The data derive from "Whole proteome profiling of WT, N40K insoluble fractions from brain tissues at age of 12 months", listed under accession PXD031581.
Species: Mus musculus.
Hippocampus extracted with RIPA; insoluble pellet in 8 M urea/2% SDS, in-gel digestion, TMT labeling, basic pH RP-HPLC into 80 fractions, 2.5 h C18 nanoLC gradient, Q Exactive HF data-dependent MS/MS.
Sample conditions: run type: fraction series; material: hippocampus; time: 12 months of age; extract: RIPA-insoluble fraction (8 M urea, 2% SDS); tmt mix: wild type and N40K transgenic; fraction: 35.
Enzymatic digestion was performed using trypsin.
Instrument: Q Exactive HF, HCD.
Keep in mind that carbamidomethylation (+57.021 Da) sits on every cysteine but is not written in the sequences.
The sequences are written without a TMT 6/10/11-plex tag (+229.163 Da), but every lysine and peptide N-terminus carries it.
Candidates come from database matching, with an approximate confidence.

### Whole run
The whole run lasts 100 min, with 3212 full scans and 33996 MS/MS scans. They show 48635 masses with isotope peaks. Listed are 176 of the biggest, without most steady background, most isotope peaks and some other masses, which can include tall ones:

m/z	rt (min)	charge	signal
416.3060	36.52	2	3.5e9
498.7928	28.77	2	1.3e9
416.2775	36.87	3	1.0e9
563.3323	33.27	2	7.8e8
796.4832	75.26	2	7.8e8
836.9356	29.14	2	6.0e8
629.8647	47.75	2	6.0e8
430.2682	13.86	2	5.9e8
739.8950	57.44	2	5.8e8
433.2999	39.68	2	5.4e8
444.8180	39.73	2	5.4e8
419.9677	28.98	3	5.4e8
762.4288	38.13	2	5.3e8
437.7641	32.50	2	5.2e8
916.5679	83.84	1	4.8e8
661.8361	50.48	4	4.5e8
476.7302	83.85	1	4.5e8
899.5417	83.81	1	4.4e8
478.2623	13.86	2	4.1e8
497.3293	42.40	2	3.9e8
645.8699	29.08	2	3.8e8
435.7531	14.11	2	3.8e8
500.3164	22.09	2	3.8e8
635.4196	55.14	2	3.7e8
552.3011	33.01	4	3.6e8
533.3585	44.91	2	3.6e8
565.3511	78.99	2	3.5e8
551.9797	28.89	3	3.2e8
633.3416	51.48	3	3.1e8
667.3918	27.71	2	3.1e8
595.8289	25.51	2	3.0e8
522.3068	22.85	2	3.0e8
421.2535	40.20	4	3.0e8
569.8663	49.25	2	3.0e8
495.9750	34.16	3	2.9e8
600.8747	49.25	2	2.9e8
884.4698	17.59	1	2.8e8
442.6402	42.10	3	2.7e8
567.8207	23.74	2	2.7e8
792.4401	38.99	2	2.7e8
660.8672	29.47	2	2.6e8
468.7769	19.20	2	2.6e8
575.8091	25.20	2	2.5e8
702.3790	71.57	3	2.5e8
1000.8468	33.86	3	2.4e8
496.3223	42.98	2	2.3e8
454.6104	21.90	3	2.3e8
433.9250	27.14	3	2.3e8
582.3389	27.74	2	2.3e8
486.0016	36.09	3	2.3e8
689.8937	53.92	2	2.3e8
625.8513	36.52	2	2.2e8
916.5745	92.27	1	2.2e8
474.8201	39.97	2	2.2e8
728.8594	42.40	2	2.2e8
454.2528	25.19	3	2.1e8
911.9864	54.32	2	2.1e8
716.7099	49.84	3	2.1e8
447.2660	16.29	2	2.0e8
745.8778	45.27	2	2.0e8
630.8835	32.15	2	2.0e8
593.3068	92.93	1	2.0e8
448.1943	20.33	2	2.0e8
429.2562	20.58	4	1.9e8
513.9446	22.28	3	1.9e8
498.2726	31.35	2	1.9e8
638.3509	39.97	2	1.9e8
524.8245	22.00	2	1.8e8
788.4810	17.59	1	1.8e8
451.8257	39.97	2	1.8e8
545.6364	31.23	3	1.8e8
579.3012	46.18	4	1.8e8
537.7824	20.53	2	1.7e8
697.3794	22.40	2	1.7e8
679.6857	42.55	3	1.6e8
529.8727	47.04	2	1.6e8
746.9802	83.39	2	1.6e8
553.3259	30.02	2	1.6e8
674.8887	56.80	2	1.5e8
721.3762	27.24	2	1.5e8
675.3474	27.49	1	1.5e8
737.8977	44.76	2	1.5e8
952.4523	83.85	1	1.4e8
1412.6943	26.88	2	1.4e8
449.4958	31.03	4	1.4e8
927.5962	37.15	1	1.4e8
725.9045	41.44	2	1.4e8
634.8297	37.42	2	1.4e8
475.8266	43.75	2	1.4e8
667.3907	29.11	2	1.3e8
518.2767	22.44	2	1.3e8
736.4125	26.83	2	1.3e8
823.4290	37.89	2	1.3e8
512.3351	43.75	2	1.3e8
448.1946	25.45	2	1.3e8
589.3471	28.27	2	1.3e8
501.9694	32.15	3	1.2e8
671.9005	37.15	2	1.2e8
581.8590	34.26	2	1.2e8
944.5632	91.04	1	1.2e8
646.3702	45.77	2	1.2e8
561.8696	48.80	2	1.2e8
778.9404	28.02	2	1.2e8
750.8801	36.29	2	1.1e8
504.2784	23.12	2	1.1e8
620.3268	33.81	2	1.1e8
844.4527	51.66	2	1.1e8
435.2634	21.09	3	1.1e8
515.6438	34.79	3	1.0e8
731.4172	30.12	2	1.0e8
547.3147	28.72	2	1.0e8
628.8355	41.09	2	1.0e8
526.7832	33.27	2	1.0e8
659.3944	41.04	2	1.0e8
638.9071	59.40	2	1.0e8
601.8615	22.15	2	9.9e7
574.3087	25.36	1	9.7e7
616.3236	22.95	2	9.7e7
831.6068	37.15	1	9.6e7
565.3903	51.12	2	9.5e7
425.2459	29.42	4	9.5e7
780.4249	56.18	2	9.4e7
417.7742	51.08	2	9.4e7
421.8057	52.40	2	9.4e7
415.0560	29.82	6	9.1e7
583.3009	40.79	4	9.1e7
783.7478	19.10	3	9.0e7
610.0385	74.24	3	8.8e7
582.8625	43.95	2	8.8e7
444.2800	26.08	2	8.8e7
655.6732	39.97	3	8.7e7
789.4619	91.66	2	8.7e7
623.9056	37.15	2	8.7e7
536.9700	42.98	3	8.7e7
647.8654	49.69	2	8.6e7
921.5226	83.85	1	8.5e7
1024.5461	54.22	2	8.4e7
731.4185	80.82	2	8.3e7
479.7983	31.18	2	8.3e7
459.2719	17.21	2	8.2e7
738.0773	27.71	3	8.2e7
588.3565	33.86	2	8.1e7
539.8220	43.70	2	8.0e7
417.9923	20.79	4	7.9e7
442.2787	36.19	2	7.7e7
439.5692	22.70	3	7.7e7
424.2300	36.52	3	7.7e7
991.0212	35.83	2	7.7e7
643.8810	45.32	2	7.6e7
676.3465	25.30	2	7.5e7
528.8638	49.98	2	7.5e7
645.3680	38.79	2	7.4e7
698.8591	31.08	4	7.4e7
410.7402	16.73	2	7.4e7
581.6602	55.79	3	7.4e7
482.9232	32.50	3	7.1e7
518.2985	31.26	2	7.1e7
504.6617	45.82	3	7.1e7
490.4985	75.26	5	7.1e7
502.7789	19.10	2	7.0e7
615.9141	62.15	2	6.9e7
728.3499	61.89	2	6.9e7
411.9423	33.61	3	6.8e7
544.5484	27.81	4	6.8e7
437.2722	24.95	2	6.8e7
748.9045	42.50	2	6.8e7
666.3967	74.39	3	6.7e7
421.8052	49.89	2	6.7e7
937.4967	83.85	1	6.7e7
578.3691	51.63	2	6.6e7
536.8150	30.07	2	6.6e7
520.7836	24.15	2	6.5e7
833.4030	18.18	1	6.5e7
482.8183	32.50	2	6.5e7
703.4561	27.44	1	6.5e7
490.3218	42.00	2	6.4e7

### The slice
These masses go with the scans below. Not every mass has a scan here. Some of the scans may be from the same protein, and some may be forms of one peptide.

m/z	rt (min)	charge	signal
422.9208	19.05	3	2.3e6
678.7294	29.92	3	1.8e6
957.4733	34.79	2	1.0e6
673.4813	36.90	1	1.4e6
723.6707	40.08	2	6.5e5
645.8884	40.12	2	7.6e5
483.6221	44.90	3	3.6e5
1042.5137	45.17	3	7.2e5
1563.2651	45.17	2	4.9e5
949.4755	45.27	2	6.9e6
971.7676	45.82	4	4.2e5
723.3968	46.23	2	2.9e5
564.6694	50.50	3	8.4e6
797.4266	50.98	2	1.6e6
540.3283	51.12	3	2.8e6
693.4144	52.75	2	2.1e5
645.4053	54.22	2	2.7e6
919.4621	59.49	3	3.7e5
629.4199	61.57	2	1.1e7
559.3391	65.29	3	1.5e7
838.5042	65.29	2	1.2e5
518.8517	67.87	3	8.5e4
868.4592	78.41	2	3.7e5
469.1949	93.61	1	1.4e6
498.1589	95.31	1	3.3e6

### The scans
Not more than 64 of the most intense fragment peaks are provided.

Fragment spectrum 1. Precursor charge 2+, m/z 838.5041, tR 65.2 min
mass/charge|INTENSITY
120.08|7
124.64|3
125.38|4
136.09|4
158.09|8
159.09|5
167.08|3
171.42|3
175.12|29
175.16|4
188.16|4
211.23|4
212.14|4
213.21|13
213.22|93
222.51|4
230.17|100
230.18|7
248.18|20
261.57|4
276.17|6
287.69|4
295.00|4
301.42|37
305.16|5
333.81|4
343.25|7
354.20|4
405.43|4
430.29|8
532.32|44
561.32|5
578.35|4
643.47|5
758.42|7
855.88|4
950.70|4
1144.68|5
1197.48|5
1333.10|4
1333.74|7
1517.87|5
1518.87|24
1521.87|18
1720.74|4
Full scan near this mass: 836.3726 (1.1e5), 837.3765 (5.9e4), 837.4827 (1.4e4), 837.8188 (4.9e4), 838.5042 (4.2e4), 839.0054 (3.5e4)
Marked peaks:
immonium F: 120.08
y1-17: 158.09
y1: 175.12
whole tag: 230.17
y2-17: 305.16
b1: 343.25
b2: 430.29
y4: 532.32
b3: 561.32
y6: 758.42
b6: 1144.68
y9: 1333.74
Best candidate: LSMKPEPLFR
Reliability: confident
Other possibilities: -

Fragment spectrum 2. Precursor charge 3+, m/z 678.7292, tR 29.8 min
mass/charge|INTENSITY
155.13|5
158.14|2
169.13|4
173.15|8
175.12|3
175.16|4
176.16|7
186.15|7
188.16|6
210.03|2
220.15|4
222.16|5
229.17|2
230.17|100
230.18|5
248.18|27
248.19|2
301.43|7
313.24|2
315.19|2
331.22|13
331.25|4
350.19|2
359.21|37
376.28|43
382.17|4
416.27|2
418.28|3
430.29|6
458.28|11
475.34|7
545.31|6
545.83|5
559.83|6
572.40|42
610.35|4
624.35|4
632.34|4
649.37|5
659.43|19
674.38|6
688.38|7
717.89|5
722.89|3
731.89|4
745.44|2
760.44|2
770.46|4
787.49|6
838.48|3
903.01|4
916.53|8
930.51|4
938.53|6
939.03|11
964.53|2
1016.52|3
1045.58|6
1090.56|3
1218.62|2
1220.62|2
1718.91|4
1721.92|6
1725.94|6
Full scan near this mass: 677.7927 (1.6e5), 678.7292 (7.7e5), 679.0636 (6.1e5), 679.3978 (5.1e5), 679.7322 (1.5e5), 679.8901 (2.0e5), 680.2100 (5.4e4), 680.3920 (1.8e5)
Marked peaks:
whole tag: 230.17
a1: 331.22
b1: 359.21
y1: 376.28
a2: 430.29
b2: 458.28
y2: 475.34
b3: 545.31
b6^2+: 559.83
y3: 572.40
b7^2+: 624.35
b4: 632.34
y4: 659.43
b8^2+: 688.38
b9-18^2+: 722.89
b9^2+: 731.89
y9^2+: 745.44
y5-17: 770.46
y5: 787.49
y11^2+: 838.48
y6: 916.53
y7: 1045.58
Best candidate: EVSSKEEQSPVK
Reliability: confident
Other possibilities: -

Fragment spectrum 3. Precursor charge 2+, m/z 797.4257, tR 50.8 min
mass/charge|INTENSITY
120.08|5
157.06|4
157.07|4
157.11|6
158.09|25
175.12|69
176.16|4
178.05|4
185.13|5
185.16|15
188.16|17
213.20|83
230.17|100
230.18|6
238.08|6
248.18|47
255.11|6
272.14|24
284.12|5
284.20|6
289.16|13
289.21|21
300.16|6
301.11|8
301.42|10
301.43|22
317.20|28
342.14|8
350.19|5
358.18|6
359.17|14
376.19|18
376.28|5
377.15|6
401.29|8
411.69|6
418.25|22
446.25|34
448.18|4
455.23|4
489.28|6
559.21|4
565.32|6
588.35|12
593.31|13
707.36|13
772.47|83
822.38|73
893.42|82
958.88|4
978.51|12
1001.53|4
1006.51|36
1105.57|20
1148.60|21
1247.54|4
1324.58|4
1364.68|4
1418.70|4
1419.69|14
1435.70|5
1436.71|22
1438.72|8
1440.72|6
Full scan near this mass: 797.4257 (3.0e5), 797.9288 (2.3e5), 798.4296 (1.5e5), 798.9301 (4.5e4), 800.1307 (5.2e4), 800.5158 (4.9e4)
Marked peaks:
immonium F: 120.08
y1-18: 157.11
y1-17: 158.09
y1: 175.12
int AI: 185.13
whole tag: 230.17
y2-17: 272.14
int AIV: 284.20
y2: 289.16
a1: 289.21
int DAI: 300.16
int NDA: 301.11
b1: 317.20
y3-18: 358.18
y3-17: 359.17
y3: 376.19
int FND: 377.15
a2: 418.25
b2: 446.25
int FNDA: 448.18
y4: 489.28
a3: 565.32
y5: 588.35
b3: 593.31
b4: 707.36
y7: 772.47
b5: 822.38
b6: 893.42
a7: 978.51
y9: 1001.53
b7: 1006.51
b8: 1105.57
y10: 1148.60
Best candidate: SEFNDAIVISNR
Reliability: confident
Other possibilities: -

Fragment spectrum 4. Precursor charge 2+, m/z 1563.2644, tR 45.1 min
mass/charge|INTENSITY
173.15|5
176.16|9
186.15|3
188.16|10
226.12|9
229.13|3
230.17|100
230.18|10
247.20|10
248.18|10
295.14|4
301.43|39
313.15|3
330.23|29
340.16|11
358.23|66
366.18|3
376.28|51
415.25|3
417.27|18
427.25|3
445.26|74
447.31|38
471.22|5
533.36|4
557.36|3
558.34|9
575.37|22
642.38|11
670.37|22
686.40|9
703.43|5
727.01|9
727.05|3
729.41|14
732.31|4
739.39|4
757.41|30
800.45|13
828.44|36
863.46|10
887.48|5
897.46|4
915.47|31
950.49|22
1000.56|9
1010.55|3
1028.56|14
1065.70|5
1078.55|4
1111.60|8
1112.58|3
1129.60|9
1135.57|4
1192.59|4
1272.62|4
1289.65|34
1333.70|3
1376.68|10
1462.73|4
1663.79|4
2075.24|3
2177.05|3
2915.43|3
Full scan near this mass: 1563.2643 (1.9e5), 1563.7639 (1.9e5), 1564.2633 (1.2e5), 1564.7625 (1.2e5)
Marked peaks:
int PQ: 226.12
whole tag: 230.17
int SPQ-18: 295.14
int SPQ: 313.15
a1: 330.23
int PGGQ: 340.16
b1: 358.23
y1: 376.28
a2: 417.27
b2-18: 427.25
b2: 445.26
y2: 447.31
int PQSAS: 471.22
y3-18: 557.36
y3-17: 558.34
y3: 575.37
a4: 642.38
b4: 670.37
y4-17: 686.40
y4: 703.43
a5: 729.41
b5-18: 739.39
b5: 757.41
a6: 800.45
b6: 828.44
y5: 863.46
a7: 887.48
b7-18: 897.46
b7: 915.47
y6: 950.49
a8: 1000.56
b8-18: 1010.55
b8: 1028.56
y7: 1078.55
b9-18: 1111.60
b9-17: 1112.58
b9: 1129.60
y8: 1135.57
y9: 1192.59
y10-17: 1272.62
y10: 1289.65
b11: 1333.70
y11: 1376.68
b12: 1462.73
y14: 1663.79
Best candidate: QSPQSASLTFGEGTESPGGQSCQQAK
Reliability: confident
Other possibilities: -

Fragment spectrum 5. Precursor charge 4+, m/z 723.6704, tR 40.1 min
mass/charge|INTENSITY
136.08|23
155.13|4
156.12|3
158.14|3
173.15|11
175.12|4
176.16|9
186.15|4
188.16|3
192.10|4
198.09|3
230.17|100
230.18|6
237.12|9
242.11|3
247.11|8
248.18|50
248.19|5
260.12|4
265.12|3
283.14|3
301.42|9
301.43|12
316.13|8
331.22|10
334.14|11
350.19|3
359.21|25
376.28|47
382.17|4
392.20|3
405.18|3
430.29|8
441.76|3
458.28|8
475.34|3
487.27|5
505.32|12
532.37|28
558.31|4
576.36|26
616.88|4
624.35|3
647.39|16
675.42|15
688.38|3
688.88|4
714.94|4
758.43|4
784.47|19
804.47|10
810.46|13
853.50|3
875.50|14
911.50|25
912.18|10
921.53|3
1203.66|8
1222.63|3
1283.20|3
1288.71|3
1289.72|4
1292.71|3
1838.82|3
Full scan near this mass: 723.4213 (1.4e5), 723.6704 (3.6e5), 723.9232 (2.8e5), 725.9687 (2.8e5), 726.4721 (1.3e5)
Marked peaks:
whole tag: 230.17
a1: 331.22
b1: 359.21
y1: 376.28
a2: 430.29
b2: 458.28
y2: 505.32
y3: 576.36
y7^2+: 616.88
b7^2+: 624.35
y4: 675.42
b8^2+: 688.38
b8^2+ isotope: 688.88
y9^2+: 714.94
y5: 804.47
y6: 875.50
Best candidate: EVSSKEEQSPVKAEVAEK selected as M+1
Reliability: confident
Other possibilities: -

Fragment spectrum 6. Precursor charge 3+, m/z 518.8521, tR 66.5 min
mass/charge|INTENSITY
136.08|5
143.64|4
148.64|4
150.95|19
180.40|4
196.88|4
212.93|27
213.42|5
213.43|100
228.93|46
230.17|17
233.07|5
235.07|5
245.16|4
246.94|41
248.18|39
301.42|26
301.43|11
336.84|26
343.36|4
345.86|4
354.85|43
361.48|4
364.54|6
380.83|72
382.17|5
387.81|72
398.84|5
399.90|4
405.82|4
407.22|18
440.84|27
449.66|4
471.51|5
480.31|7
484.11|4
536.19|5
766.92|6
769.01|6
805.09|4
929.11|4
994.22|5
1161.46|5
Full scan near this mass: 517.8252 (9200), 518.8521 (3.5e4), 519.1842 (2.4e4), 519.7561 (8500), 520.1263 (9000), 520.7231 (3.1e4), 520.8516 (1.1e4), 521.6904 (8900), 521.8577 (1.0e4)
Marked peaks: none
Best candidate: no reliable match

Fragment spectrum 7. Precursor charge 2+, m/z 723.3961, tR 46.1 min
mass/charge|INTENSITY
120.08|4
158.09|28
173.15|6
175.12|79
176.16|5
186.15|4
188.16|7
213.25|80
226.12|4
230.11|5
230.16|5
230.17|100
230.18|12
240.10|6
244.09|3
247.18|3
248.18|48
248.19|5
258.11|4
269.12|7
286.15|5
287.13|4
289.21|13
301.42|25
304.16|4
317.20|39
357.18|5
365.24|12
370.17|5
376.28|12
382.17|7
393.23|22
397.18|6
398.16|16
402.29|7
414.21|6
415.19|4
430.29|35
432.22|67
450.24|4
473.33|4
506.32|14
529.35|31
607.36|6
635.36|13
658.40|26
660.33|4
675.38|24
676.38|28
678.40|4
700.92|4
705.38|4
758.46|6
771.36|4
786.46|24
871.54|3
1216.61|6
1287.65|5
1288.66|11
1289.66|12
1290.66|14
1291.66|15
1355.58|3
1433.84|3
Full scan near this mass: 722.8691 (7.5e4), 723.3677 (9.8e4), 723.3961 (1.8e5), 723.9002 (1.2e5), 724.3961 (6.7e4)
Marked peaks:
y1-17: 158.09
y1: 175.12
whole tag: 230.17
y2-18: 286.15
y2-17: 287.13
a1: 289.21
y2: 304.16
b1: 317.20
int VEQ: 357.18
a2: 402.29
y3-18: 414.21
y3-17: 415.19
b2: 430.29
y3: 432.22
b3: 529.35
b4: 658.40
y5: 660.33
a5: 758.46
y6-17: 771.36
b5: 786.46
Best candidate: SLVEQLDQER
Reliability: confident
Other possibilities: -

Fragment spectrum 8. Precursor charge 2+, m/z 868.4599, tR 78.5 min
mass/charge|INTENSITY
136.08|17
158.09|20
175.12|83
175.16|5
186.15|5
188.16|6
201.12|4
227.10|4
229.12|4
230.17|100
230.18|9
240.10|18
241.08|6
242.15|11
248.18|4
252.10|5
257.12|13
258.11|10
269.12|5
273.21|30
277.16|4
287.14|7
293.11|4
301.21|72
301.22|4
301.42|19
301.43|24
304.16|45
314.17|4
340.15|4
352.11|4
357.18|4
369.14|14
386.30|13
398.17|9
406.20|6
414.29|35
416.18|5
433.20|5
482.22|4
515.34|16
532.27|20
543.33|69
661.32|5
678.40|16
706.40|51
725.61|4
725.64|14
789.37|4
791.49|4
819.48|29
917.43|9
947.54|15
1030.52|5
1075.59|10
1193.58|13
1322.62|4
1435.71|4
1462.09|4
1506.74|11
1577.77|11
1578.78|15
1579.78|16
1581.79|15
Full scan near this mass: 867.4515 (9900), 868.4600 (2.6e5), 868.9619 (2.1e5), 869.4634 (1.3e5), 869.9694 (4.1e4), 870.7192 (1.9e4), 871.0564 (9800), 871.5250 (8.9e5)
Marked peaks:
immonium Y: 136.08
y1-17: 158.09
y1: 175.12
int EV-28: 201.12
int EV: 229.12
whole tag: 230.17
int QE-18: 240.10
int LQ: 242.15
int QQ: 257.12
int QE: 258.11
a1: 273.21
int YL: 277.16
y2-17: 287.14
int EY: 293.11
b1: 301.21
y2: 304.16
int QEV: 357.18
a2: 386.30
int LEY: 406.20
b2: 414.29
y3-17: 416.18
y3: 433.20
a3: 515.34
y4: 532.27
b3: 543.33
y5: 661.32
a4: 678.40
b4: 706.40
y6: 789.37
a5: 791.49
b5: 819.48
y7: 917.43
b6: 947.54
y8: 1030.52
b7: 1075.59
y9: 1193.58
y10: 1322.62
y11: 1435.71
Best candidate: ALEYLQQEVEER
Reliability: confident
Other possibilities: -

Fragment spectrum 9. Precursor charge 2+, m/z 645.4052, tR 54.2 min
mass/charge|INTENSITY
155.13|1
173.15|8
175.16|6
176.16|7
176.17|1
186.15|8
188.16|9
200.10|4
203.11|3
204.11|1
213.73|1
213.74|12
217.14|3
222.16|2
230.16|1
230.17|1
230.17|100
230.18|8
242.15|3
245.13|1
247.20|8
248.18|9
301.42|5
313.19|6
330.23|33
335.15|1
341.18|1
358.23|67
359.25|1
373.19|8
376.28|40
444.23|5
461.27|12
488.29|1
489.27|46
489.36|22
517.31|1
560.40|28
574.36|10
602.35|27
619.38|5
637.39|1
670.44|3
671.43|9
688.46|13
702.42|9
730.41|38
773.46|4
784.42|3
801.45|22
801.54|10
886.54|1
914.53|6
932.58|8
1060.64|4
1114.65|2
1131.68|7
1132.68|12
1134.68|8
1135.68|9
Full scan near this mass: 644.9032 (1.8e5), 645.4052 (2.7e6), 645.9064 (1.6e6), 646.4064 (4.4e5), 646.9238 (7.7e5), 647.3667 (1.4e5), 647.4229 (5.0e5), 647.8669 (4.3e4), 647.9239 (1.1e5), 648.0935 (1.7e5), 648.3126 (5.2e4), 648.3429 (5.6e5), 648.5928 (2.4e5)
Marked peaks:
int QA: 200.10
int ML-28: 217.14
whole tag: 230.17
int LQ: 242.15
int ML: 245.13
int LQA: 313.19
a1: 330.23
b1: 358.23
y1-17: 359.25
int MLQ: 373.19
y1: 376.28
int MLQA: 444.23
a2: 461.27
b2: 489.27
y2: 489.36
y3: 560.40
a3: 574.36
b3: 602.35
y4-18: 670.44
y4-17: 671.43
y4: 688.46
a4: 702.42
b4: 730.41
a5: 773.46
b5-17: 784.42
b5: 801.45
y5: 801.54
a6: 886.54
b6: 914.53
y6: 932.58
Best candidate: QMLQALK
Reliability: confident
Other possibilities: -

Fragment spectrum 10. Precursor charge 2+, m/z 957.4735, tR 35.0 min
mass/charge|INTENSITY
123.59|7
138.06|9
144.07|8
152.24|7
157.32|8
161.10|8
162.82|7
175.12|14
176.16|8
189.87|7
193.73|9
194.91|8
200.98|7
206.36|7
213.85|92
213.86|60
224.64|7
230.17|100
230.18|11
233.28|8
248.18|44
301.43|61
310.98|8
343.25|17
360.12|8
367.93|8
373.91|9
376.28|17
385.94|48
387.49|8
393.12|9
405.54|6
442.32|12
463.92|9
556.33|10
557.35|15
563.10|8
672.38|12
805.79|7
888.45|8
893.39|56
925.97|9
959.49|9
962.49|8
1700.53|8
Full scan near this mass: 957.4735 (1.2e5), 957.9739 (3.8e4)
Marked peaks:
whole tag: 230.17
b1: 343.25
y1: 376.28
b2: 442.32
b3: 557.35
b4: 672.38
b6: 888.45
b7: 959.49
y7-64: 962.49
Best candidate: LVDDTDAM(+15.99)SNACK
Reliability: probable
Other possibilities: -

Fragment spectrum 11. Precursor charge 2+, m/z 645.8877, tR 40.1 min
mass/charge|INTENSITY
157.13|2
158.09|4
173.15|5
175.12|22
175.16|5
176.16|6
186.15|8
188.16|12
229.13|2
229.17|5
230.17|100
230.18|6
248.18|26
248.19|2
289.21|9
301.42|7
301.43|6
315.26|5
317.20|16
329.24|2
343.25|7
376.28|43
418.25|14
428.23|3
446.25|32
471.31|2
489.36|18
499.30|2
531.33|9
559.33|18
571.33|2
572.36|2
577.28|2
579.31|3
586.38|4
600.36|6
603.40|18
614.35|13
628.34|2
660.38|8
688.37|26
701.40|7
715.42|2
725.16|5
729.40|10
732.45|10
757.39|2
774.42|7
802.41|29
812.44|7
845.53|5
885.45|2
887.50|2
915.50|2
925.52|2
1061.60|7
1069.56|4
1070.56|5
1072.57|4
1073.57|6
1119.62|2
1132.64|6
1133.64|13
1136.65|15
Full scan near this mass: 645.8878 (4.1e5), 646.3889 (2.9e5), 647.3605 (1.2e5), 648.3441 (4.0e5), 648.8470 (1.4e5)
Marked peaks:
whole tag: 230.17
a1: 289.21
b1: 317.20
y1: 376.28
a2: 418.25
b2-18: 428.23
b2: 446.25
y2: 489.36
a3: 531.33
b3: 559.33
y3-17: 586.38
y3: 603.40
a4: 660.38
b4: 688.37
y4-17: 715.42
y4: 732.45
a5: 774.42
b5: 802.41
y5: 845.53
a6: 887.50
b6: 915.50
Best candidate: SELENIK
Reliability: confident
Other possibilities: -

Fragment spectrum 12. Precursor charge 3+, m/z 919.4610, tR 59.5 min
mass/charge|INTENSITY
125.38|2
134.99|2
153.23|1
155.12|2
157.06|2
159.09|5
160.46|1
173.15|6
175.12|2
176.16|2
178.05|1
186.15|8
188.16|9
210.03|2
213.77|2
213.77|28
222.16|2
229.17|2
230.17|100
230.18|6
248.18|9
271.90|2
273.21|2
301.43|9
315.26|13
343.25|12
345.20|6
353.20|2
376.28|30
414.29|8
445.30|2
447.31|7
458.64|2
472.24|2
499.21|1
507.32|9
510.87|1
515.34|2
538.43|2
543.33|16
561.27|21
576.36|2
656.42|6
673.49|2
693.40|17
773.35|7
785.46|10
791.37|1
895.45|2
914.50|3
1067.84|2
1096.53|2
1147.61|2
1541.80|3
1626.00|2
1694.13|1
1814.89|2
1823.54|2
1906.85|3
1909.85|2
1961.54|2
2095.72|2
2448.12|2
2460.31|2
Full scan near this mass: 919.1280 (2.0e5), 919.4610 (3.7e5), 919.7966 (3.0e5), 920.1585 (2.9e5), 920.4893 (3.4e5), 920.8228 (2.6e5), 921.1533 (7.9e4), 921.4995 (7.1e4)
Marked peaks:
immonium W: 159.09
whole tag: 230.17
a1: 315.26
b1: 343.25
y1: 376.28
b2: 414.29
y2: 507.32
a3: 515.34
b3: 543.33
b4: 656.42
y3: 693.40
b5: 785.46
y5: 895.45
b6: 914.50
y7: 1096.53
Best candidate: IAELEEERSQGSTSNSDWMK selected as M+1
Reliability: confident
Other possibilities: -

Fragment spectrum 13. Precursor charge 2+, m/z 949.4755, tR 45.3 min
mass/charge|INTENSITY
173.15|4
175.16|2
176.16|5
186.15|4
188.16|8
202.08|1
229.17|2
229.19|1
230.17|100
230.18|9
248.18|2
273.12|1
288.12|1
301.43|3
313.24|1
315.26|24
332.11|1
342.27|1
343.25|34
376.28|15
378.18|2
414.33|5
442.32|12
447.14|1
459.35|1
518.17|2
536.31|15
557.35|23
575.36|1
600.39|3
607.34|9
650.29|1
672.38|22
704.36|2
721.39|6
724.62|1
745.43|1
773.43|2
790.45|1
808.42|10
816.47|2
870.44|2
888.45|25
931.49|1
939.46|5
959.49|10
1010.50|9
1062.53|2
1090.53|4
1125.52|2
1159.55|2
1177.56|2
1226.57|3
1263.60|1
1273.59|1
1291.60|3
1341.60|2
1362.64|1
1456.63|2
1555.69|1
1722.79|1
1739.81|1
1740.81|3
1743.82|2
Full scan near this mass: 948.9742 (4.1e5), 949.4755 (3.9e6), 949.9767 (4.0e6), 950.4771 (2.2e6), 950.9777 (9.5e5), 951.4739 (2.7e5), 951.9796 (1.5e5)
Against scan 10, this peptide measures about 16.00 Da lighter. Shared peaks include that scan's b1, b2, b3, b4, b6, b7 and y1.
Marked peaks:
int SN: 202.08
whole tag: 230.17
int SNA: 273.12
int TDA: 288.12
a1: 315.26
int DDT: 332.11
b1: 343.25
y1: 376.28
a2: 414.33
b2: 442.32
int DDTD: 447.14
y2: 536.31
b3: 557.35
y3: 607.34
b4: 672.38
y4-17: 704.36
y4: 721.39
a5: 745.43
b5: 773.43
y5: 808.42
b6-18: 870.44
b6: 888.45
a7: 931.49
y6: 939.46
b7: 959.49
y7: 1010.50
a8: 1062.53
b8: 1090.53
y8: 1125.52
b9-18: 1159.55
b9: 1177.56
y9: 1226.57
a10: 1263.60
b10-18: 1273.59
b10: 1291.60
y10: 1341.60
b11: 1362.64
y11: 1456.63
y12: 1555.69
Best candidate: LVDDTDAMSNACK
Reliability: confident
Other possibilities: -

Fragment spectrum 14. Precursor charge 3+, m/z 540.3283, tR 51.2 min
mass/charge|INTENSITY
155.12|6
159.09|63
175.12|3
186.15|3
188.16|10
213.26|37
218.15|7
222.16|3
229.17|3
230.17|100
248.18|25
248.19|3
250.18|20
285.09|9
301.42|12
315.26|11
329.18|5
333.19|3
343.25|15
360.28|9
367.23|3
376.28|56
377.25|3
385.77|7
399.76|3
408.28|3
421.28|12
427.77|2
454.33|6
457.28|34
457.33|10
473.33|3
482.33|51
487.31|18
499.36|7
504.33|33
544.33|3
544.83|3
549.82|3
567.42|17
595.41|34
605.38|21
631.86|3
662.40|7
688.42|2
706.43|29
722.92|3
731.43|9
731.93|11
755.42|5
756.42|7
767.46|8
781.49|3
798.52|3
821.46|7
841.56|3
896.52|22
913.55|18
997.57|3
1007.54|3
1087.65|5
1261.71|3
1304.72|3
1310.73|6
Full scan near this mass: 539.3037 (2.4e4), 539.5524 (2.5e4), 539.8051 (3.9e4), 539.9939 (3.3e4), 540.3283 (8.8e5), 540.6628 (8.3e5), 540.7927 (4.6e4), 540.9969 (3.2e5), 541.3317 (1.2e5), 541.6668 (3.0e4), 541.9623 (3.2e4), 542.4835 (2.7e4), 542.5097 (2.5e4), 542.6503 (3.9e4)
Marked peaks:
immonium W: 159.09
whole tag: 230.17
b2^2+: 250.18
a1: 315.26
b1: 343.25
y1: 376.28
b4^2+: 399.76
b5^2+: 457.28
b2-17: 482.33
y2-17: 487.31
b2: 499.36
y2: 504.33
b3-17: 595.41
y3: 605.38
y4-18: 688.42
y4: 706.43
b4-17: 781.49
b4: 798.52
y5: 821.46
b5-17: 896.52
b5: 913.55
b6-17: 997.57
y6: 1007.54
Best candidate: LRIWDTTQK
Reliability: confident
Other possibilities: -

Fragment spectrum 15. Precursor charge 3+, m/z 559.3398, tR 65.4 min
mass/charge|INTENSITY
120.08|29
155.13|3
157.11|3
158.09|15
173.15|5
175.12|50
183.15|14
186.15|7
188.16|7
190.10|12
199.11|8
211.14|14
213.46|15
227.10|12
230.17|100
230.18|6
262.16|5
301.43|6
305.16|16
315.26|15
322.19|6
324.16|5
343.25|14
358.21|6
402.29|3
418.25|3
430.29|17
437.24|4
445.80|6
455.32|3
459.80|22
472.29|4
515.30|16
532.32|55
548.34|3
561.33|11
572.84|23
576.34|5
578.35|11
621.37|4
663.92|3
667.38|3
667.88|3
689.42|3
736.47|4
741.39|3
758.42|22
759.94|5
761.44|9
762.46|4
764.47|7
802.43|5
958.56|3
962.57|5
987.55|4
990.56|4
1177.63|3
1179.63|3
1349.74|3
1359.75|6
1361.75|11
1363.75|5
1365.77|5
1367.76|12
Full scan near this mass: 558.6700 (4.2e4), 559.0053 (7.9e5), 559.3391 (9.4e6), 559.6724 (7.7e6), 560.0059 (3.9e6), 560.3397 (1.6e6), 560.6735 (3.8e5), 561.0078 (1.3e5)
The same neutral mass as scan 1, in a different charge state and at about the same time. Shared peaks include scan 1's b1, b2, b3, y1, y4 and y6.
Marked peaks:
immonium F: 120.08
y1-18: 157.11
y1-17: 158.09
y1: 175.12
int PL-28: 183.15
int PE-28: 199.11
int PL: 211.14
int PE: 227.10
whole tag: 230.17
y2-17: 305.16
a1: 315.26
y2: 322.19
int PEP: 324.16
b1: 343.25
int PLF: 358.21
a2: 402.29
y3-17: 418.25
b2: 430.29
int PEPL: 437.24
int KP: 455.32
b4^2+: 459.80
y4-17: 515.30
y4: 532.32
b3: 561.33
b6^2+: 572.84
int SMK: 576.34
b7^2+: 621.37
y9^2+: 667.38
y9^2+ isotope: 667.88
y6-17: 741.39
y6: 758.42
Best candidate: LSMKPEPLFR
Reliability: confident
Other possibilities: -

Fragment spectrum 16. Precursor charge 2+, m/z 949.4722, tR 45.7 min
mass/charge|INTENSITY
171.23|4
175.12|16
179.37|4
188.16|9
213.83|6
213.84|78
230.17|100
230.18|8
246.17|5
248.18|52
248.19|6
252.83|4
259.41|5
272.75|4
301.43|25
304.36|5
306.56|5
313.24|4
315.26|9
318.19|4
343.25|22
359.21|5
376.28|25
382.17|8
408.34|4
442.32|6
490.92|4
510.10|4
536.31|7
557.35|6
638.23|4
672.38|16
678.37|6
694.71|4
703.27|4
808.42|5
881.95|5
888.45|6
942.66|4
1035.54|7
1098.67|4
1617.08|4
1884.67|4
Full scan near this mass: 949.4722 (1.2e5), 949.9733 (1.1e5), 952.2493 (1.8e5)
The same precursor as scan 13 and at about the same time. The peaks in common include scan 13's b1, b2, b3, b4, b6, y1, y2 and y5.
Marked peaks:
whole tag: 230.17
a1: 315.26
b1: 343.25
y1: 376.28
b2: 442.32
y2: 536.31
b3: 557.35
b4: 672.38
y5: 808.42
b6: 888.45
Best candidate: LVDDTDAMSNACK
Reliability: confident
Other possibilities: -

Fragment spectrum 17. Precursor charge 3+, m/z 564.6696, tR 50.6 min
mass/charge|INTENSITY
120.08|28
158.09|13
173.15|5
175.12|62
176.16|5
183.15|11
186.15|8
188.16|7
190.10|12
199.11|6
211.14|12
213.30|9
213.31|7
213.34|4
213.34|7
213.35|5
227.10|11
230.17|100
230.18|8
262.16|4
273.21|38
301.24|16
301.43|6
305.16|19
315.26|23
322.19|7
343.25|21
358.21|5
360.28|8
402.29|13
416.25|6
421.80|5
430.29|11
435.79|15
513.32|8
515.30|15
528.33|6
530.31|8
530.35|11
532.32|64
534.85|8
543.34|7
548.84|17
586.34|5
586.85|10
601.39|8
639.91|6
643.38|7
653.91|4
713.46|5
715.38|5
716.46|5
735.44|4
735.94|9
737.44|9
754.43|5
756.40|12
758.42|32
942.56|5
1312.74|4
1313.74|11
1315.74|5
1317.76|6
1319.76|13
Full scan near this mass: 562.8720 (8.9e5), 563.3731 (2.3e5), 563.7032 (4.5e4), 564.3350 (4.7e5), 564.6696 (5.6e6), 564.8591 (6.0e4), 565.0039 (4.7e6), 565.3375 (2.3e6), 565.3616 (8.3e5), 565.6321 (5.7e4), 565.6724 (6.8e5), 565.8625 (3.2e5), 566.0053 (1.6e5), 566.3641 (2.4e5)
Relative to scan 15, the neutral mass is about 15.99 Da heavier. Recurring here: that scan's b1, b2, y1, y2, y4 and y6.
Marked peaks:
immonium F: 120.08
y1-17: 158.09
y1: 175.12
whole tag: 230.17
y2-17: 305.16
a1: 315.26
y2: 322.19
b1: 343.25
int PLF: 358.21
a2: 402.29
b2: 430.29
b3-64: 513.32
y4-17: 515.30
y4: 532.32
precursor-64^3+: 543.34
y6: 758.42
Best candidate: LSM(+15.99)KPEPLFR
Reliability: confident
Other possibilities: -

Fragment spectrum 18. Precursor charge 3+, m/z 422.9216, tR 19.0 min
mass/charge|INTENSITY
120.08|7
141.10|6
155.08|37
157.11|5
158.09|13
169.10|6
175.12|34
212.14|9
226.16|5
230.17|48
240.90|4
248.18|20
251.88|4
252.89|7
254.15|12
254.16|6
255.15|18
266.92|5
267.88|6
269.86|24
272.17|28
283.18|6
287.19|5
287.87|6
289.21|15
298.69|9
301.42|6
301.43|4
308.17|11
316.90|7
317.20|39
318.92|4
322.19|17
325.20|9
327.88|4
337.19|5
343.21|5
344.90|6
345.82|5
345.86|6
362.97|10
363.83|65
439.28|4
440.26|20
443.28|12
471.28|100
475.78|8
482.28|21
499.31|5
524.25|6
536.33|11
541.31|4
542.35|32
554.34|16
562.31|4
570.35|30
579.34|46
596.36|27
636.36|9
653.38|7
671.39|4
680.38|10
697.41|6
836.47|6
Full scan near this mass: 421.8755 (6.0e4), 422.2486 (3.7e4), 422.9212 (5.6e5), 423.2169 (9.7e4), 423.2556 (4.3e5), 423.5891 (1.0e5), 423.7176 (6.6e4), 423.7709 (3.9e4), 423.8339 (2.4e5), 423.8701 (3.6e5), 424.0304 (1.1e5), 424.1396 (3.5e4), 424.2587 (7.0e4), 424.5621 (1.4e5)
Marked peaks:
int PA-28: 141.10
int PG: 155.08
y1-18: 157.11
y1-17: 158.09
int PA: 169.10
y1: 175.12
whole tag: 230.17
int PGV: 254.15
y2-18: 254.16
y2-17: 255.15
y2: 272.17
a1: 289.21
y5^2+: 298.69
b1: 317.20
int PAR: 325.20
a3: 443.28
b3: 471.28
y9^2+: 475.78
y4-17: 482.28
y4: 499.31
a4: 542.35
b4: 570.35
y5-17: 579.34
y5: 596.36
b5-18: 653.38
b5: 671.39
y6-17: 680.38
y6: 697.41
y8-17: 836.47
Best candidate: SPGVTPARPR
Reliability: confident
Other possibilities: -

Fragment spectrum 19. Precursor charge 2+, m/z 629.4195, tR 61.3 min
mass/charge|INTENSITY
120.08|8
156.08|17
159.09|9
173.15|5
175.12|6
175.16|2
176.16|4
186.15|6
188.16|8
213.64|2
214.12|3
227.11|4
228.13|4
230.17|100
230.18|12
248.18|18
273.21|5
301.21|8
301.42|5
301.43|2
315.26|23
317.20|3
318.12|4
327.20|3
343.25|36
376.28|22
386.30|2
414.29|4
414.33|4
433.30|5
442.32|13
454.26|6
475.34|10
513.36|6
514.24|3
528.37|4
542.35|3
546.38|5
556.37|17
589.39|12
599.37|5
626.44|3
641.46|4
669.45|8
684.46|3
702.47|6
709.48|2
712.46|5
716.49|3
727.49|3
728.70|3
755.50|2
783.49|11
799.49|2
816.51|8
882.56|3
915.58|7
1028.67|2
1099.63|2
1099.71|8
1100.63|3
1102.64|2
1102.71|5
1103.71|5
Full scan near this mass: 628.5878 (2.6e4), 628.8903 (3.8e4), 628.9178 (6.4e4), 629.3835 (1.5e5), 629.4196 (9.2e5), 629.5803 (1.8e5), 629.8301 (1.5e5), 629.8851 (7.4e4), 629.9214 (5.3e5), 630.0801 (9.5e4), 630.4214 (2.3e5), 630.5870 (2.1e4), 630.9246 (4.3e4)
Marked peaks:
whole tag: 230.17
a1: 273.21
b1: 301.21
y1: 376.28
a2: 386.30
b2: 414.29
y2: 433.30
y3-18: 528.37
b3: 542.35
y3: 546.38
b4: 599.37
y4-18: 641.46
a5: 684.46
b5: 712.46
y5: 716.49
b7: 882.56
Best candidate: AIQGILGK
Reliability: probable
Other possibilities: -
Probably co-isolated: LVNLNVK, 2+, precursor 629.42. Ions: b2 442.32, y2 475.34, b3 556.37, y3 589.39, b4 669.45, y4 702.47, b5 783.49, y5 816.51, y6 915.58

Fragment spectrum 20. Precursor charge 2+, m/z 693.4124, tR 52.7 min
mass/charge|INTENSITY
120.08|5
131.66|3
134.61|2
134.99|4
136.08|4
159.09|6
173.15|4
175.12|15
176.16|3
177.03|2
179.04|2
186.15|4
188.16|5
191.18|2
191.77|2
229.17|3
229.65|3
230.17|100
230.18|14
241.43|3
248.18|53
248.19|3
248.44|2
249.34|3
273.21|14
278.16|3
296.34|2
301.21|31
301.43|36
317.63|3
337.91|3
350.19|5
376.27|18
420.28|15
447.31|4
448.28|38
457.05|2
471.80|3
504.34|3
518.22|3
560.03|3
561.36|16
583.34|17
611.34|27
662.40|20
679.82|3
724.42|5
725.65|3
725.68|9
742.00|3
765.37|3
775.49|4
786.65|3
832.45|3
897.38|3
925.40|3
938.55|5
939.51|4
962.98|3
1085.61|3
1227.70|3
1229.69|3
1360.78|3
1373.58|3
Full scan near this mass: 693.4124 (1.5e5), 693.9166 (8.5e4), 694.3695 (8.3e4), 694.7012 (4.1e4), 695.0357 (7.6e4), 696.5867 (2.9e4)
Marked peaks:
immonium F: 120.08
immonium Y: 136.08
whole tag: 230.17
a1: 273.21
b1: 301.21
y1: 376.27
a2: 420.28
y2: 447.31
b2: 448.28
y3: 504.34
y4: 561.36
a3: 583.34
b3: 611.34
y5: 662.40
b4: 724.42
y6: 775.49
y7: 938.55
b7: 939.51
y8: 1085.61
Best candidate: AFYITGGAK
Reliability: confident
Other possibilities: -

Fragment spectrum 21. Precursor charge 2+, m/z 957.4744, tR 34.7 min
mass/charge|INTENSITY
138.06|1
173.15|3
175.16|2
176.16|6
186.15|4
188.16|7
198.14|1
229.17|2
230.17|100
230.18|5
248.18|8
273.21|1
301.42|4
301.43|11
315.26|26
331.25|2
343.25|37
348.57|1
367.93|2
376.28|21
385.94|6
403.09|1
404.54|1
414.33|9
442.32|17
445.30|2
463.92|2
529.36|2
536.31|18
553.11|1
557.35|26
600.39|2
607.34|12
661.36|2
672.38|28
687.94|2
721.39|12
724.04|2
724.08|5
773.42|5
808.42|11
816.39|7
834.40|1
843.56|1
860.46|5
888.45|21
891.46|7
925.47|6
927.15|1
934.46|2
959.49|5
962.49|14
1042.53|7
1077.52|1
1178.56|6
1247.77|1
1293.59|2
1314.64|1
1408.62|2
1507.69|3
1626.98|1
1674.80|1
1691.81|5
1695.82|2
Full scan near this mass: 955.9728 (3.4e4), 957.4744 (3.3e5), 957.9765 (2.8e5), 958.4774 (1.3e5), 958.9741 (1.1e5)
The same precursor as scan 10 and at about the same time. Recurring here: scan 10's b1, b2, b3, b4, b6, b7 and y1.
Marked peaks:
whole tag: 230.17
a1: 315.26
b1: 343.25
y1: 376.28
a2: 414.33
b2: 442.32
a3: 529.36
y2: 536.31
b3: 557.35
y3: 607.34
b4: 672.38
y4: 721.39
b5: 773.42
y5: 808.42
a6: 860.46
b6: 888.45
y6-64: 891.46
precursor-64^2+: 925.47
b7: 959.49
y7-64: 962.49
b8-64: 1042.53
y8-64: 1077.52
y9-64: 1178.56
y10-64: 1293.59
b11-64: 1314.64
y11-64: 1408.62
y12-64: 1507.69
Best candidate: LVDDTDAM(+15.99)SNACK
Reliability: confident
Other possibilities: -

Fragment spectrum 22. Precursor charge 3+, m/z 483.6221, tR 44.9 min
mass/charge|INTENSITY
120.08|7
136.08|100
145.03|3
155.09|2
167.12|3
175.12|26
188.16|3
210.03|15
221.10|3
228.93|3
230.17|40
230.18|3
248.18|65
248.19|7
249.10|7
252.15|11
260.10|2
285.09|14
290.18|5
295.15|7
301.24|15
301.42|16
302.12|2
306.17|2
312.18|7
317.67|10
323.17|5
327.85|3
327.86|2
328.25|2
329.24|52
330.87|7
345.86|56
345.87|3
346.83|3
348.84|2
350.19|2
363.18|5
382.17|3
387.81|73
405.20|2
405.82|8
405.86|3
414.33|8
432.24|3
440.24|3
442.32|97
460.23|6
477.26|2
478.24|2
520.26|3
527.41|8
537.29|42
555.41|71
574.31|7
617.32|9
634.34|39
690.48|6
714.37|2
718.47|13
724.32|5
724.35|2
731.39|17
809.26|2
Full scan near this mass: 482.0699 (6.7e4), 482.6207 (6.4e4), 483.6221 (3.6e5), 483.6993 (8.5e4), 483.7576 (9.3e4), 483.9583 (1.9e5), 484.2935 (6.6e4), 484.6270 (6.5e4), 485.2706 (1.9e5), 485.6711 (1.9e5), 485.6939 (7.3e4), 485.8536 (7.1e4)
Marked peaks:
immonium Y: 136.08
y1: 175.12
whole tag: 230.17
y2-17: 295.15
a1: 301.24
y2: 312.18
y5^2+: 317.67
int PPQ: 323.17
b1: 329.24
int PQH: 363.18
a2: 414.33
y3: 440.24
b2: 442.32
int PPQH: 460.23
y4-17: 520.26
a3: 527.41
y4: 537.29
b3: 555.41
y5-17: 617.32
y5: 634.34
a4: 690.48
y6-17: 714.37
b4: 718.47
y6: 731.39
Best candidate: VLLYPPPQHR
Reliability: probable
Other possibilities: -

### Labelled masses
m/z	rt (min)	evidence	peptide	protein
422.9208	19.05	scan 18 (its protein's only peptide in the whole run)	SPGVTPARPR	Egfl7 (rests on one peptide)
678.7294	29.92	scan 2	EVSSKEEQSPVK	Map1b
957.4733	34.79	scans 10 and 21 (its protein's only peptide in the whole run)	LVDDTDAM(+15.99)SNACK	Leprotl1 (rests on one peptide)
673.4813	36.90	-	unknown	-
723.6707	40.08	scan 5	EVSSKEEQSPVKAEVAEK selected as M+1	Map1b
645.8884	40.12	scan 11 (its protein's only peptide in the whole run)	SELENIK	Sgpl1 (rests on one peptide)
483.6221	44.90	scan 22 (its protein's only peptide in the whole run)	VLLYPPPQHR	Arfgef3 (rests on one peptide)
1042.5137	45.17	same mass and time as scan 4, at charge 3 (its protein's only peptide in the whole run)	QSPQSASLTFGEGTESPGGQSCQQAK	Farp1 (rests on one peptide)
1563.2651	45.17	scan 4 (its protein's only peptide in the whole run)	QSPQSASLTFGEGTESPGGQSCQQAK	Farp1 (rests on one peptide)
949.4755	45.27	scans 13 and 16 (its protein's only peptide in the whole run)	LVDDTDAMSNACK	Leprotl1 (rests on one peptide)
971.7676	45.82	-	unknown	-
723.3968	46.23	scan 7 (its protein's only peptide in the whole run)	SLVEQLDQER	Lrrcc1 (rests on one peptide)
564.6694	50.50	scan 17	LSM(+15.99)KPEPLFR	Map1b
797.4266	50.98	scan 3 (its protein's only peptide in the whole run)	SEFNDAIVISNR	Neurl4 (rests on one peptide)
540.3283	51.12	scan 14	LRIWDTTQK	Wdr1
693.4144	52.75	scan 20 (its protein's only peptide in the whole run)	AFYITGGAK	Arsg (rests on one peptide)
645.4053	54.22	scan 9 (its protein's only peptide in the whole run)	QMLQALK	Fsd1 (rests on one peptide)
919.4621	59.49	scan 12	IAELEEERSQGSTSNSDWMK selected as M+1	Map1b
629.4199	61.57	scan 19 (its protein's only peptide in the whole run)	AIQGILGK	Tatdn2 (rests on one peptide)
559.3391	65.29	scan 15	LSMKPEPLFR	Map1b
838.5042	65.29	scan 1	LSMKPEPLFR	Map1b
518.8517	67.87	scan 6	unknown	-
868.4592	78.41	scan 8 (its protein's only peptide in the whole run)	ALEYLQQEVEER	Sart3 (rests on one peptide)
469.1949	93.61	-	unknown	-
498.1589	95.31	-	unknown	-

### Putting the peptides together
- Scans 1, 2, 5, 12, 15 and 17: 4 peptides of Microtubule-associated protein 1B (Map1b, P14873). These scans cover residues 328-347, 391-400 and 606-623 of its 2464 residues.